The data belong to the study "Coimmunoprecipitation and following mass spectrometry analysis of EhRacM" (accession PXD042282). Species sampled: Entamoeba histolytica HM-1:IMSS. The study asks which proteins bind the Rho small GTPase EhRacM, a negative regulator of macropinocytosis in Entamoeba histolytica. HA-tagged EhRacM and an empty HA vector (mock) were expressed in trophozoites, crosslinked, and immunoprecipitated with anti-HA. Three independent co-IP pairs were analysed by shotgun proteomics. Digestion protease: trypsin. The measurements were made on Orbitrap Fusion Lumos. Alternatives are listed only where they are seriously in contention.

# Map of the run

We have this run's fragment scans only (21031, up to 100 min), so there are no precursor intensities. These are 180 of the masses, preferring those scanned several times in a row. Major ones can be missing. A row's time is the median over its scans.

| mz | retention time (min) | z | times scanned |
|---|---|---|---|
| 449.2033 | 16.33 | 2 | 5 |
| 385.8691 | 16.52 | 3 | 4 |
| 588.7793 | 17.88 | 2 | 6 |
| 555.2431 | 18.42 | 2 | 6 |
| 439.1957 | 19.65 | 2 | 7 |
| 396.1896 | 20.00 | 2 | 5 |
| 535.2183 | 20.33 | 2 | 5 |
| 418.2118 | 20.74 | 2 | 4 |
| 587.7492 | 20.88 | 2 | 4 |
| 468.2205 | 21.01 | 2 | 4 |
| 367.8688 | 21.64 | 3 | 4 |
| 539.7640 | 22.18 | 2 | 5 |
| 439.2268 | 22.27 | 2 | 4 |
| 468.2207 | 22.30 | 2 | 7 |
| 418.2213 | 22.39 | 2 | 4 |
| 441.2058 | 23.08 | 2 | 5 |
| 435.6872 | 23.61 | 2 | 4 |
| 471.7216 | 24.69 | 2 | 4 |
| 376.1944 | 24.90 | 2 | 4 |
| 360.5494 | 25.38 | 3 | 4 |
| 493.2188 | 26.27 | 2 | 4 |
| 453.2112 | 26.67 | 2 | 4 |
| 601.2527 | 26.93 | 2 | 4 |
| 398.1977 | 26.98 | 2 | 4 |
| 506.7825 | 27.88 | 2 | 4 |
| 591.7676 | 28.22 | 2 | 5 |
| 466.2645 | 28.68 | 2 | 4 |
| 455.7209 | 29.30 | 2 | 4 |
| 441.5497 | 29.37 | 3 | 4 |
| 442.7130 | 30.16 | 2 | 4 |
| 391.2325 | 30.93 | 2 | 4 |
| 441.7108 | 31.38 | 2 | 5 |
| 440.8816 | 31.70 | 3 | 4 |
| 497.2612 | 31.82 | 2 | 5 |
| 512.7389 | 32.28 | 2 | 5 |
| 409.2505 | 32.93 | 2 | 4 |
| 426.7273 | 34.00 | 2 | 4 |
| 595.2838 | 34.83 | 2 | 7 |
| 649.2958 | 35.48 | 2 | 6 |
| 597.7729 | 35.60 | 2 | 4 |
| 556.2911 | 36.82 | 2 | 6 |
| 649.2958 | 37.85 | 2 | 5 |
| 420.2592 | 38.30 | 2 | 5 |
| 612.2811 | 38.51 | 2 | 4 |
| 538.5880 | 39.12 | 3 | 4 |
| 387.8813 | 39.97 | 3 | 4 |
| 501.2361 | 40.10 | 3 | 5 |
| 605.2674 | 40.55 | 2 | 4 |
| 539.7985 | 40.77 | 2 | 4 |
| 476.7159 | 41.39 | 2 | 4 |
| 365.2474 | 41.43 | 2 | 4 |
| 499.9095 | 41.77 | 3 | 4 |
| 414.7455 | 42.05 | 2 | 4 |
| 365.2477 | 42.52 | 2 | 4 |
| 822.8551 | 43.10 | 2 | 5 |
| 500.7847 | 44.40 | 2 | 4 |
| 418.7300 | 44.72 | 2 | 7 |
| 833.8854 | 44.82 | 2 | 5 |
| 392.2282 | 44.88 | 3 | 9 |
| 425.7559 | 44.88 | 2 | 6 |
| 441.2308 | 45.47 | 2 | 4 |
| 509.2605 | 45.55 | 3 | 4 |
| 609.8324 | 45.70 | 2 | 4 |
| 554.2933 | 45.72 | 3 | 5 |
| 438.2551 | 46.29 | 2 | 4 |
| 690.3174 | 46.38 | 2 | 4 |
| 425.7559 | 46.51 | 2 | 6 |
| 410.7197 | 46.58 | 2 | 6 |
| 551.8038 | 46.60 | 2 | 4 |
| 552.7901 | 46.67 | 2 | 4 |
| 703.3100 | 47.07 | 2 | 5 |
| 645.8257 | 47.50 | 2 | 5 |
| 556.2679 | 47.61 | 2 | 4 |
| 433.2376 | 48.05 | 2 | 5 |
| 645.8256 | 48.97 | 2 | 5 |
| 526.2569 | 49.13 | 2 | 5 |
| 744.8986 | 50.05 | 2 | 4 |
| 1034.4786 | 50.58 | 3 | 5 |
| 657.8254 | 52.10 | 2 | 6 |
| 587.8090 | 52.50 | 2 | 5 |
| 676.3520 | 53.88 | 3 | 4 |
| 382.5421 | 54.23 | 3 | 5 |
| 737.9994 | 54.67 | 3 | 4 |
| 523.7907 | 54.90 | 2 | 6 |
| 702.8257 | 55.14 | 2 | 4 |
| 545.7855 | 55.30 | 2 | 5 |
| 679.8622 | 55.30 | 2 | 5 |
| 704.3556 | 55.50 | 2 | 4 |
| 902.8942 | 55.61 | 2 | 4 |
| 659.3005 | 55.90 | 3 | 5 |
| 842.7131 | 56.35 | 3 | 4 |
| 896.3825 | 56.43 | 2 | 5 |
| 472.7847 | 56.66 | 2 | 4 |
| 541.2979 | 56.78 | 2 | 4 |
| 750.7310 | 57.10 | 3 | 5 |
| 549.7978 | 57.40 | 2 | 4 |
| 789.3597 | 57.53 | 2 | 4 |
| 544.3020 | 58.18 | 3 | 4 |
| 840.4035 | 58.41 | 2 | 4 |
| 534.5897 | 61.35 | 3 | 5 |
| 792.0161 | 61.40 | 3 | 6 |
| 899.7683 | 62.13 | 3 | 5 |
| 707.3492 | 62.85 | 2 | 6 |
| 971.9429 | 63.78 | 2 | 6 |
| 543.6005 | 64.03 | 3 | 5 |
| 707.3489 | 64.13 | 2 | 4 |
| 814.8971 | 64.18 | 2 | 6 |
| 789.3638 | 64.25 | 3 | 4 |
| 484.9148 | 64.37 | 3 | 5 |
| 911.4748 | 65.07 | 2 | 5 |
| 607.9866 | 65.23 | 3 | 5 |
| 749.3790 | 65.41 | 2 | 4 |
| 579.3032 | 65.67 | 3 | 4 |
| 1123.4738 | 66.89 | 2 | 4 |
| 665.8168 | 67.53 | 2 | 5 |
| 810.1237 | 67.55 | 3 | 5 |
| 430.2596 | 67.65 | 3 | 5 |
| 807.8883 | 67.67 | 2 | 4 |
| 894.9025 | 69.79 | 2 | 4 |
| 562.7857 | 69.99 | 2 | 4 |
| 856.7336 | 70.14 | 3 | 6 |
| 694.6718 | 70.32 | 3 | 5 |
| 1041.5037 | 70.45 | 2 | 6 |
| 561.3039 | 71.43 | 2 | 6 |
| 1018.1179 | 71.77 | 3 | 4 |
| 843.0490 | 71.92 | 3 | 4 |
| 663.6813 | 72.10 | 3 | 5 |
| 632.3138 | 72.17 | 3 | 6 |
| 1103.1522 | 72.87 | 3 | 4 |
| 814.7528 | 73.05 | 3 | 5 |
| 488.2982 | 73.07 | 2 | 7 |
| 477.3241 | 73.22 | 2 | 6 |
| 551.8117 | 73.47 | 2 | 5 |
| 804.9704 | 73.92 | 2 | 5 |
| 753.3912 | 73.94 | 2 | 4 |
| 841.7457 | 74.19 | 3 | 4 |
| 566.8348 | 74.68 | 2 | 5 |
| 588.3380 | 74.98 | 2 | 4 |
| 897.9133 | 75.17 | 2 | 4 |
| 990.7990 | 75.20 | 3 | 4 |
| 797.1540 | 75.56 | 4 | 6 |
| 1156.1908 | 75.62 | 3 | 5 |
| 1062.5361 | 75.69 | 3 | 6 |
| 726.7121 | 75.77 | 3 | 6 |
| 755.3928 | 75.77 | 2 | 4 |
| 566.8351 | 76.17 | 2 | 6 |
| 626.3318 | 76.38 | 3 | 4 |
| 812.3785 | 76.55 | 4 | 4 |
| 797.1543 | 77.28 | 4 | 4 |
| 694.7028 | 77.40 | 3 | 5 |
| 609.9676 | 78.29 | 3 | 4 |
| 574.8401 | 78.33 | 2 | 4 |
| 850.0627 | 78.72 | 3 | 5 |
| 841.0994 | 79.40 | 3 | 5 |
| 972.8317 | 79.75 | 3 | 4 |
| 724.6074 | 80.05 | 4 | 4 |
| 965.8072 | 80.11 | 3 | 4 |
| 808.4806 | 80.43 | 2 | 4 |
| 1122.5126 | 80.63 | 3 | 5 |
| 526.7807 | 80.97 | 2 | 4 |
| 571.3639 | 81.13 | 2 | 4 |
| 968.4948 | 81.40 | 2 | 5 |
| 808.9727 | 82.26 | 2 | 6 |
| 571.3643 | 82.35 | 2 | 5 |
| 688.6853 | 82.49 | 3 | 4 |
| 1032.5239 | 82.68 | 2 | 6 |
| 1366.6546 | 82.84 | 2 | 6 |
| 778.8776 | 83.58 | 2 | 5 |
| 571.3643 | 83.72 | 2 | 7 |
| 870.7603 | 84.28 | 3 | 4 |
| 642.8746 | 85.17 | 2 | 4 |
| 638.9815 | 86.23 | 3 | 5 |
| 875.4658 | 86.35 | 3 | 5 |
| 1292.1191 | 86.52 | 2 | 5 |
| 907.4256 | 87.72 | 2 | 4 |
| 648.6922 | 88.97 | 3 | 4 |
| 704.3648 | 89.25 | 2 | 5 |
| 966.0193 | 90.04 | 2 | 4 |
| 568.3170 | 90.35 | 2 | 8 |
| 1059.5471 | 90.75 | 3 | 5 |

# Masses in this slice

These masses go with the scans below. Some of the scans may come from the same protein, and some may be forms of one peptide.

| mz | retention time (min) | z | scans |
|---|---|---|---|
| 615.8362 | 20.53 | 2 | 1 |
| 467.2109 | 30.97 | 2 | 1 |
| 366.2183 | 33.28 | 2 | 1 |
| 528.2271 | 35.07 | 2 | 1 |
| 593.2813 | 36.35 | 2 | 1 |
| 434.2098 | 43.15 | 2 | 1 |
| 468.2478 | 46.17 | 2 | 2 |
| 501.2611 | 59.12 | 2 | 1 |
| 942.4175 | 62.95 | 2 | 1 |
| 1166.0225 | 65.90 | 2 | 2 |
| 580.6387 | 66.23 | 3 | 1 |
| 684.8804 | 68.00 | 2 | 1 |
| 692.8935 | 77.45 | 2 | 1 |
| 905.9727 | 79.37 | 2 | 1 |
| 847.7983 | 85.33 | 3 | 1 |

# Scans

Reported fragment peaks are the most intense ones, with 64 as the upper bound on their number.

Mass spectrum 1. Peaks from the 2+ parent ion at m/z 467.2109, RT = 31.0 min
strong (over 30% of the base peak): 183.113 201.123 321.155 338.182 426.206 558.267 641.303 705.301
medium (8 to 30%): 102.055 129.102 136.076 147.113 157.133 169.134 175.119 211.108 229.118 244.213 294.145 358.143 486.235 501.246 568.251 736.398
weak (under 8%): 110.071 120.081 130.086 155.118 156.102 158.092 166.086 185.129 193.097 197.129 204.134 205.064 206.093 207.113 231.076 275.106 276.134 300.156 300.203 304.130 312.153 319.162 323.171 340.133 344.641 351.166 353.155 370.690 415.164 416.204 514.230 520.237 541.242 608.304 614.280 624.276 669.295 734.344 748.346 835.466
Annotation: 102.055: a1+, 136.076: immonium Y, 158.092: y1-NH3+, 175.119: y1+, 201.123: a2+, 205.064: internal-M(ox)G, 211.108: b2-H2O+, 229.118: b2+, 304.130: internal-VM(ox)G, 312.153: b3-CH4SO+, 321.155: y2-NH3+, 338.182: y2+, 344.641: y5-NH3++, 353.155: y5++, 358.143: b3-H2O+, 415.164: b4-H2O+, 501.246: y3+, 541.242: y4-NH3+, 558.267: y4+, 641.303: y5-CH4SO+, 705.301: y5+
Hits:
1. EVM(ox)GYYR - very strong

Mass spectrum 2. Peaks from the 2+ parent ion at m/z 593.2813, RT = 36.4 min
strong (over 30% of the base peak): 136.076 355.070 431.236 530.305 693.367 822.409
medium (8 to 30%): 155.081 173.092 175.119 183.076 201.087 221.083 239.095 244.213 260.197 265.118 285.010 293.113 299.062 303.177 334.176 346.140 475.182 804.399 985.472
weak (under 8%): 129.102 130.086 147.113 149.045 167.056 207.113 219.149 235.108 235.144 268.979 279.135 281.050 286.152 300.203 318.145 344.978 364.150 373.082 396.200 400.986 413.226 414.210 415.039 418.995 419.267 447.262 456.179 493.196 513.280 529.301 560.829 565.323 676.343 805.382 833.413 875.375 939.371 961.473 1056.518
Annotation: 136.076: immonium Y, 173.092: a2+, 175.119: y1+, 183.076: b2-H2O+, 201.087: b2+, 207.113: internal-AY-CO, 235.108: internal-AY, 265.118: internal-YE-CO, 286.152: y2-NH3+, 293.113: internal-YE, 303.177: y2+, 346.140: b3-H2O+, 364.150: b3+, 413.226: y3-H2O+, 414.210: y3-NH3+, 431.236: y3+, 456.179: internal-YEY, 475.182: b4-H2O+, 493.196: b4+, 513.280: y4-NH3+, 530.305: y4+, 676.343: y5-NH3+, 693.367: y5+, 804.399: y6-H2O+, 805.382: y6-NH3+, 822.409: y6+, 985.472: y7+, 1056.518: y8+
Hits:
1. EAYEYVQQR - very strong

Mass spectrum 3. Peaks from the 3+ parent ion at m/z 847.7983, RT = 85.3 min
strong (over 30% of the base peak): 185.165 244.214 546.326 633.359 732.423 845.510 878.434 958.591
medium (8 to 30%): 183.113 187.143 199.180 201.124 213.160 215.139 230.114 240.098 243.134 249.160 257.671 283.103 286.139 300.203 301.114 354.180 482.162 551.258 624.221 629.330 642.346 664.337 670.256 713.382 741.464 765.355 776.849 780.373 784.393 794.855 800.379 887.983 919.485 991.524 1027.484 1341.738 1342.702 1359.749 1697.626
Annotation: 185.165: a2+, 187.143: internal-TL-CO, 213.160: b2+, 215.139: internal-TL, 230.114: internal-TQ, 243.134: internal-LE, 286.139: internal-DGL, 301.114: internal-ADN, 546.326: y5+, 633.359: y6+, 642.346: b7+, 713.382: b8+, 732.423: y7+, 845.510: y8+, 958.591: y9+, 1341.738: y13-H2O+, 1359.749: y13+
Hits:
1. VIGSDGLALENIADNTLLVSGTQIK - strong

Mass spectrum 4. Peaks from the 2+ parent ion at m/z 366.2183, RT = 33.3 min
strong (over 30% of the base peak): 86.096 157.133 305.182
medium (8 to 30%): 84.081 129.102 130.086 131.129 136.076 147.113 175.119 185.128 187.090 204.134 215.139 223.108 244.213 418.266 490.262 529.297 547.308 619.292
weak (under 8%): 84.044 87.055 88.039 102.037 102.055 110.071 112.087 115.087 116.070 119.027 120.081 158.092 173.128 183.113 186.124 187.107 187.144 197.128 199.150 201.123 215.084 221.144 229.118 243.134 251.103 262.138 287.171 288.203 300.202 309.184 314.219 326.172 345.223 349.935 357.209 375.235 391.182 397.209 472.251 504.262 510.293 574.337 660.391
Annotation: 84.044: immonium E-H2O, 84.081: immonium K-NH3, 86.096: immonium L/I, 102.055: immonium E, 129.102: y1-H2O+, 130.086: y1-NH3+, 147.113: y1+, 157.133: a2+, 185.128: b2+, 186.124: y2-H2O+, 187.107: y2-NH3+, 187.144: internal-IT-CO, 197.128: internal-IT-H2O, 201.123: y4-NH3++, 204.134: y2+, 215.139: internal-IT, 243.134: internal-LE, 287.171: y3-H2O+, 305.182: y3+, 357.209: parent-H2O++, 418.266: y4+, 510.293: b5-H2O+, 529.297: y5-H2O+, 547.308: y5+, 660.391: y6+
Hits:
1. ALEITGK - very strong

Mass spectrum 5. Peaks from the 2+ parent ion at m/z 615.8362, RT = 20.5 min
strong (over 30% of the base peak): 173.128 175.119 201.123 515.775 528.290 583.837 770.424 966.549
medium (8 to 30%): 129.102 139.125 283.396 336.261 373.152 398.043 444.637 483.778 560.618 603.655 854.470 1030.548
Annotation: 173.128: a2+, 175.119: y1+, 201.123: b2+, 483.778: y8-CH4SO++, 515.775: y8++, 528.290: y4+, 583.837: parent-CH4SO++, 770.424: y6+, 966.549: y8-CH4SO+, 1030.548: y8+
Hits:
1. TVLM(ox)NKPQQR - strong

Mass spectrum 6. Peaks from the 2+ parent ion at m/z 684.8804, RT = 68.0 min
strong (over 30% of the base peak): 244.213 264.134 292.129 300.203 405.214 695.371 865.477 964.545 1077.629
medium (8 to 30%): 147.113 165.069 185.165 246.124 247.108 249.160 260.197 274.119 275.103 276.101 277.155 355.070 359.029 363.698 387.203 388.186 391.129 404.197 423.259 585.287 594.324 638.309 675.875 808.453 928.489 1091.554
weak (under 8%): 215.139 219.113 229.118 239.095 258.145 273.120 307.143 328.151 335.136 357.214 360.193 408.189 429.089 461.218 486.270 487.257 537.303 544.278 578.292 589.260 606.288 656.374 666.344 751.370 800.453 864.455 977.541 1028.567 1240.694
Annotation: 147.113: y1+, 215.139: internal-LT, 249.160: internal-YL-CO, 260.197: y2+, 264.134: a2+, 273.120: internal-TGN, 274.119: b2-H2O+, 275.103: b2-NH3+, 277.155: internal-YL, 292.129: b2+, 335.136: internal-GNY, 387.203: b3-H2O+, 388.186: b3-NH3+, 405.214: b3+, 423.259: y3+, 486.270: b4-H2O+, 487.257: b4-NH3+, 537.303: y4+, 544.278: b5-NH3+, 594.324: y5+, 656.374: b6-H2O+, 675.875: parent-H2O++, 695.371: y6+, 808.453: y7+, 865.477: y8+, 928.489: b9-H2O+, 964.545: y9+, 1077.629: y10+, 1091.554: b10-H2O+, 1240.694: y11+
Hits:
1. QYLVGLTGNYLK - very strong

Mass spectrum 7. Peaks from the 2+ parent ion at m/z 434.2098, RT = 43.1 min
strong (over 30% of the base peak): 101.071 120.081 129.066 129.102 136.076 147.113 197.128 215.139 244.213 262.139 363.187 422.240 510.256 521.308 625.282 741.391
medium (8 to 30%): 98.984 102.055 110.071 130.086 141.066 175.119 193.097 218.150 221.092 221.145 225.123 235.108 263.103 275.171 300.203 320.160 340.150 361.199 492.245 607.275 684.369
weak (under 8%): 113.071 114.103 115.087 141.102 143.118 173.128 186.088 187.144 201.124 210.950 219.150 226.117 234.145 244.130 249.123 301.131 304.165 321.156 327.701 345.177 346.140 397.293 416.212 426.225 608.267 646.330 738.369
Annotation: 102.055: a1+, 120.081: immonium F, 129.102: y1-H2O+, 130.086: y1-NH3+, 147.113: y1+, 215.139: a2+, 225.123: b2-H2O+, 244.130: y2-H2O+, 262.139: y2+, 340.150: b3-H2O+, 345.177: y3-H2O+, 363.187: y3+, 492.245: y4-H2O+, 510.256: y4+, 607.275: y5-H2O+, 625.282: y5+, 738.369: y6+
Hits:
1. ELDFTDK - very strong

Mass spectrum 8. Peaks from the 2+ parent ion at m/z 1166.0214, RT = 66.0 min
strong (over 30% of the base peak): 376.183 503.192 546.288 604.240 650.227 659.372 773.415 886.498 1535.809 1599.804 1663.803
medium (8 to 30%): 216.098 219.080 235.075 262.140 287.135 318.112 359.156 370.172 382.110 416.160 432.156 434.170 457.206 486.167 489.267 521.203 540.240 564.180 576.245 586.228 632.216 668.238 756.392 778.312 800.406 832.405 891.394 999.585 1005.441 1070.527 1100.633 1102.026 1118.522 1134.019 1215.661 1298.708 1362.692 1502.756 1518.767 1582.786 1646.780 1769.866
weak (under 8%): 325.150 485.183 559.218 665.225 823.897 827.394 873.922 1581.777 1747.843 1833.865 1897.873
Annotation: none
Hits: no confident match

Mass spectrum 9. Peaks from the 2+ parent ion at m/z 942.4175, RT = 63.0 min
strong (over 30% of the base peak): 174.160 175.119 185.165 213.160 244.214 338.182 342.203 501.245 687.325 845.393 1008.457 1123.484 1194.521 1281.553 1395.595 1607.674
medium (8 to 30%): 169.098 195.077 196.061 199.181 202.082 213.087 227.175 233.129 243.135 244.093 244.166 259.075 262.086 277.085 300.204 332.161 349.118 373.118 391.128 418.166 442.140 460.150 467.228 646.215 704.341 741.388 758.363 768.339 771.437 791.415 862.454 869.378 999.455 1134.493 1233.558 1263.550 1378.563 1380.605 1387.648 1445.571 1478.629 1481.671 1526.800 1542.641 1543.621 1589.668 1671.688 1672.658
Annotation: 175.119: y1+, 185.165: a2+, 202.082: internal-NS, 213.160: b2+, 243.135: internal-IE, 259.075: internal-EM(ox)-H2O, 262.086: internal-M(ox)N, 277.085: internal-EM(ox), 338.182: y2+, 342.203: b3+, 349.118: internal-M(ox)NS, 373.118: internal-EM(ox)N-H2O, 391.128: internal-EM(ox)N, 501.245: y3+, 687.325: y4+, 758.363: y5+, 845.393: y6+, 1008.457: y7+, 1123.484: y8+, 1194.521: y9+, 1263.550: y10-H2O+, 1281.553: y10+, 1378.563: y11-NH3+, 1395.595: y11+, 1478.629: y12-CH4SO+, 1542.641: y12+, 1607.674: y13-CH4SO+, 1671.688: y13+
Hits:
1. VIEM(ox)NSADYSAWYYR - very strong

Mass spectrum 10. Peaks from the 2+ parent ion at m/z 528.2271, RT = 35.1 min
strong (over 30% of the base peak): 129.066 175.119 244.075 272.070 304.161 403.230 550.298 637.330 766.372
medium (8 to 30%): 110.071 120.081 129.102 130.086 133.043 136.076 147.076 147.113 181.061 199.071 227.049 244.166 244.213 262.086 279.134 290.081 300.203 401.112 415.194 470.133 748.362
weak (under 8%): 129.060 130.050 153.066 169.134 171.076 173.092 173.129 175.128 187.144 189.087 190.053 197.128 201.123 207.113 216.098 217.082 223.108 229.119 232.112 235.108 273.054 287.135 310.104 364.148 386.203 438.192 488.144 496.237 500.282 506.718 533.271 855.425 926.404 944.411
Annotation: 120.081: immonium F, 133.043: immonium C(cam), 175.119: y1+, 189.087: internal-ES-CO, 199.071: internal-ES-H2O, 201.123: internal-VE-CO, 207.113: internal-SF-CO, 217.082: internal-ES, 229.119: internal-VE, 235.108: internal-SF, 262.086: a2+, 272.070: b2-H2O+, 287.135: y2-NH3+, 290.081: b2+, 304.161: y2+, 364.148: internal-ESF, 386.203: y3-NH3+, 401.112: b3-H2O+, 403.230: y3+, 488.144: b4-H2O+, 533.271: y4-NH3+, 550.298: y4+, 637.330: y5+, 748.362: y6-H2O+, 766.372: y6+, 926.404: y7+
Hits:
1. EC(cam)ESFVER - very strong

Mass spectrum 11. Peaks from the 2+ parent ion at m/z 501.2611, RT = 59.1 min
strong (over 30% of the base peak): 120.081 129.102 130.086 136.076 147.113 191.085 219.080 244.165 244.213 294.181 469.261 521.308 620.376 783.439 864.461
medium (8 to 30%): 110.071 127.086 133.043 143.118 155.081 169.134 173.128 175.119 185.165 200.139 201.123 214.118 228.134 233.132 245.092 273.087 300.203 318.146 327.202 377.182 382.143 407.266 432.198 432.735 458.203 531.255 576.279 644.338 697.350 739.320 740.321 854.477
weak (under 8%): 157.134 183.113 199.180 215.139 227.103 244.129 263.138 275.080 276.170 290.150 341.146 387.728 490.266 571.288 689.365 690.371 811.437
Annotation: 120.081: immonium F, 129.102: y1-H2O+, 130.086: y1-NH3+, 136.076: immonium Y, 147.113: y1+, 155.081: b2-CH4SO+, 191.085: a2+, 200.139: internal-NI-CO, 214.118: internal-VN, 219.080: b2+, 228.134: internal-NI, 263.138: internal-YV, 276.170: y2-H2O+, 294.181: y2+, 318.146: b3-CH4SO+, 327.202: internal-VNI, 377.182: internal-YVN, 382.143: b3+, 407.266: y3+, 469.261: parent-CH4SO++, 490.266: internal-YVNI, 521.308: y4+, 531.255: b5-CH4SO+, 620.376: y5+, 644.338: b6-CH4SO+, 783.439: y6+, 854.477: y7+
Hits:
1. M(ox)AYVNIFK - very strong

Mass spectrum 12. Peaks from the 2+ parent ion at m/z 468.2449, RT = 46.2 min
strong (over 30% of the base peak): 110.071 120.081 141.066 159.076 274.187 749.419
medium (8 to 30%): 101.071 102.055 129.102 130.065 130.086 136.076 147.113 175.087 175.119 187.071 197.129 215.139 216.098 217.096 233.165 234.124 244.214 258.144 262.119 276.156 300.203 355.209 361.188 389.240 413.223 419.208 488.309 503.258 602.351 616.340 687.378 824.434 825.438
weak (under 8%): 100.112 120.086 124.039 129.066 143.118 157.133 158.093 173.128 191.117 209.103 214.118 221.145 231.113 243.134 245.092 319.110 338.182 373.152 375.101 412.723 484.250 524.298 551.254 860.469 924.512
Annotation: 102.055: immonium E, 120.081: immonium F, 129.102: y1-H2O+, 130.086: y1-NH3+, 147.113: y1+, 159.076: a2+, 187.071: b2+, 258.144: y2-H2O+, 276.156: y2+, 361.188: internal-FNV, 389.240: y3+, 488.309: y4+, 602.351: y5+, 749.419: y6+
Hits:
1. GEFNVIEK - very strong
Apparently also in the isolation window: NFNTVHALNDVR (3+, m/z 467.24): 175.119: y1+, 262.119: b2+, 274.187: y2+, 503.258: y4+, 616.340: y5+, 687.378: y6+, 824.434: y7+

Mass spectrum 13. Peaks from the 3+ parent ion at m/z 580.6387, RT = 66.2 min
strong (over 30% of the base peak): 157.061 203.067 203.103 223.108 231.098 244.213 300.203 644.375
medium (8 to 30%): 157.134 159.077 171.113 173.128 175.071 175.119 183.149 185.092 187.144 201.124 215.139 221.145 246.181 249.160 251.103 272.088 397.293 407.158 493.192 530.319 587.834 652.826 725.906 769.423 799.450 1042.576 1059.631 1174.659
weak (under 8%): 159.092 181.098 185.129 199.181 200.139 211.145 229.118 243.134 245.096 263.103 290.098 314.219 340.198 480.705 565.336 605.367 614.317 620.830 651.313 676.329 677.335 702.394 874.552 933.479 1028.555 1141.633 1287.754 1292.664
Annotation: 173.128: y3++, 175.071: a2+, 203.067: b2+, 246.181: y2+, 272.088: b3-H2O+, 290.098: b3+, 530.319: y9++, 587.834: y10++, 605.367: y5+, 644.375: y11++, 725.906: y12++, 769.423: y13++, 874.552: y7+, 1059.631: y9+, 1174.659: y10+, 1287.754: y11+
Hits:
1. SDSYLDNALRPYVVK - very strong

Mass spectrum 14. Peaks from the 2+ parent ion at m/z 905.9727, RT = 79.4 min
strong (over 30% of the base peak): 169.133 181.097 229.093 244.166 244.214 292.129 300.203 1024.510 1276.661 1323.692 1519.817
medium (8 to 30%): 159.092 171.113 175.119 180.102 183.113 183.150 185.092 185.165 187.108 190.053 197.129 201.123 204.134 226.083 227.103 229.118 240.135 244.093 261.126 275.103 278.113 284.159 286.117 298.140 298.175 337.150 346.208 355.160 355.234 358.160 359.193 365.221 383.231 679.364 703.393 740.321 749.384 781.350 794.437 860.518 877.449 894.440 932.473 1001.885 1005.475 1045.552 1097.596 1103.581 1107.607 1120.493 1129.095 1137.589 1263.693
Annotation: 244.166: y2+, 275.103: b2-NH3+, 284.159: internal-PVS, 292.129: b2+, 359.193: y3+, 383.231: internal-PVSV, 749.384: y6+, 877.449: y7+, 1024.510: y8+, 1137.589: y9+, 1323.692: y11+, 1519.817: y13+
Hits:
1. YQPVSVLFQQYVDPK - very strong

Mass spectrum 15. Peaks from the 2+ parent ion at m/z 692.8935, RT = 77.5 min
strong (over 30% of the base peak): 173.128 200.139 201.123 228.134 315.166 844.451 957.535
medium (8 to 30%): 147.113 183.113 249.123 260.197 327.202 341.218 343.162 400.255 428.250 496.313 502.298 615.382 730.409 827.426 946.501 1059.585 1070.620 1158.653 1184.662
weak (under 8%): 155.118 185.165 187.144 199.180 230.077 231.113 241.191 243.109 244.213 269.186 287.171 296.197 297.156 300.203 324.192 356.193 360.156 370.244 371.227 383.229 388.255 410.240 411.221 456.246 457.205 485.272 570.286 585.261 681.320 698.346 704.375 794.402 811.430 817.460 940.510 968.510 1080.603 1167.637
Annotation: 147.113: y1+, 173.128: a2+, 183.113: b2-H2O+, 200.139: internal-LN-CO, 201.123: b2+, 228.134: internal-LN, 230.077: internal-ND, 243.109: internal-NQ, 260.197: y2+, 287.171: a3+, 297.156: b3-H2O+, 315.166: b3+, 341.218: internal-LNL, 343.162: internal-LND, 356.193: internal-LNQ, 370.244: y3-H2O+, 371.227: y3-NH3+, 388.255: y3+, 400.255: a4+, 410.240: b4-H2O+, 411.221: b4-NH3+, 428.250: b4+, 456.246: internal-LLND, 457.205: internal-NDLN, 485.272: y4-NH3+, 502.298: y4+, 615.382: y5+, 730.409: y6+, 827.426: y7-NH3+, 844.451: y7+, 940.510: y8-NH3+, 957.535: y8+, 1070.620: y9+, 1167.637: y10-NH3+, 1184.662: y10+
Hits:
1. SLNLLNDLNQLK - very strong

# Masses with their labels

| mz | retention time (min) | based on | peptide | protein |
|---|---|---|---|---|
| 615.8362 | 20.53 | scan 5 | TVLM(ox)NKPQQR | RACC |
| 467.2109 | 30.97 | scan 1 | EVM(ox)GYYR | Protein farnesyltransferase/geranylgeranyltransferase type-1 subunit alpha (A0A8U0WPZ6) |
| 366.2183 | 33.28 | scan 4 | ALEITGK | Protein farnesyltransferase/geranylgeranyltransferase type-1 subunit alpha (A0A8U0WPZ6) |
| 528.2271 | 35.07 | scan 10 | EC(cam)ESFVER | Protein farnesyltransferase/geranylgeranyltransferase type-1 subunit alpha (A0A8U0WPZ6) |
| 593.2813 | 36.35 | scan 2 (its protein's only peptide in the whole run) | EAYEYVQQR | protein-tyrosine-phosphatase (C4M341) (rests on one peptide) |
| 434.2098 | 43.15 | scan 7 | ELDFTDK | Protein farnesyltransferase/geranylgeranyltransferase type-1 subunit alpha (A0A8U0WPZ6) |
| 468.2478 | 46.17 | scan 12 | GEFNVIEK | Protein farnesyltransferase/geranylgeranyltransferase type-1 subunit alpha (A0A8U0WPZ6) |
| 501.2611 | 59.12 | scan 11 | M(ox)AYVNIFK | Protein farnesyltransferase/geranylgeranyltransferase type-1 subunit alpha (A0A8U0WPZ6) |
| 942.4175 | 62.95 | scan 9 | VIEM(ox)NSADYSAWYYR | Protein farnesyltransferase/geranylgeranyltransferase type-1 subunit alpha (A0A8U0WPZ6) |
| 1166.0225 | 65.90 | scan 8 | unassigned | - |
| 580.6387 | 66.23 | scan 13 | SDSYLDNALRPYVVK | Serine-threonine-isoleucine rich protein, putative (C4LXM3) |
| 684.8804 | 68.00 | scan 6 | QYLVGLTGNYLK | Protein farnesyltransferase/geranylgeranyltransferase type-1 subunit alpha (A0A8U0WPZ6) |
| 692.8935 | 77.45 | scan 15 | SLNLLNDLNQLK | Protein farnesyltransferase/geranylgeranyltransferase type-1 subunit alpha (A0A8U0WPZ6) |
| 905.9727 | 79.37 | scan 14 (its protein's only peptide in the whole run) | YQPVSVLFQQYVDPK | Uncharacterized protein (C4M851) (rests on one peptide) |
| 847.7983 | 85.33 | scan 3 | VIGSDGLALENIADNTLLVSGTQIK | Serine-threonine-isoleucine rich protein, putative (C4LXM3) |

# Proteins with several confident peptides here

- Scans 1, 4, 6, 7, 9, 10, 11, 12 and 15: 9 peptides of Protein farnesyltransferase/geranylgeranyltransferase type-1 subunit alpha (EHI_074760, A0A8U0WPZ6). These scans cover residues 38-44, 56-77, 115-133, 188-207, 237-244 and 257-264 of its 298 residues.
- Scans 3 and 13: 2 peptides of Serine-threonine-isoleucine rich protein, putative (EHI_073630, C4LXM3). These scans cover residues 142-166 and 2633-2647 of its 5069 residues.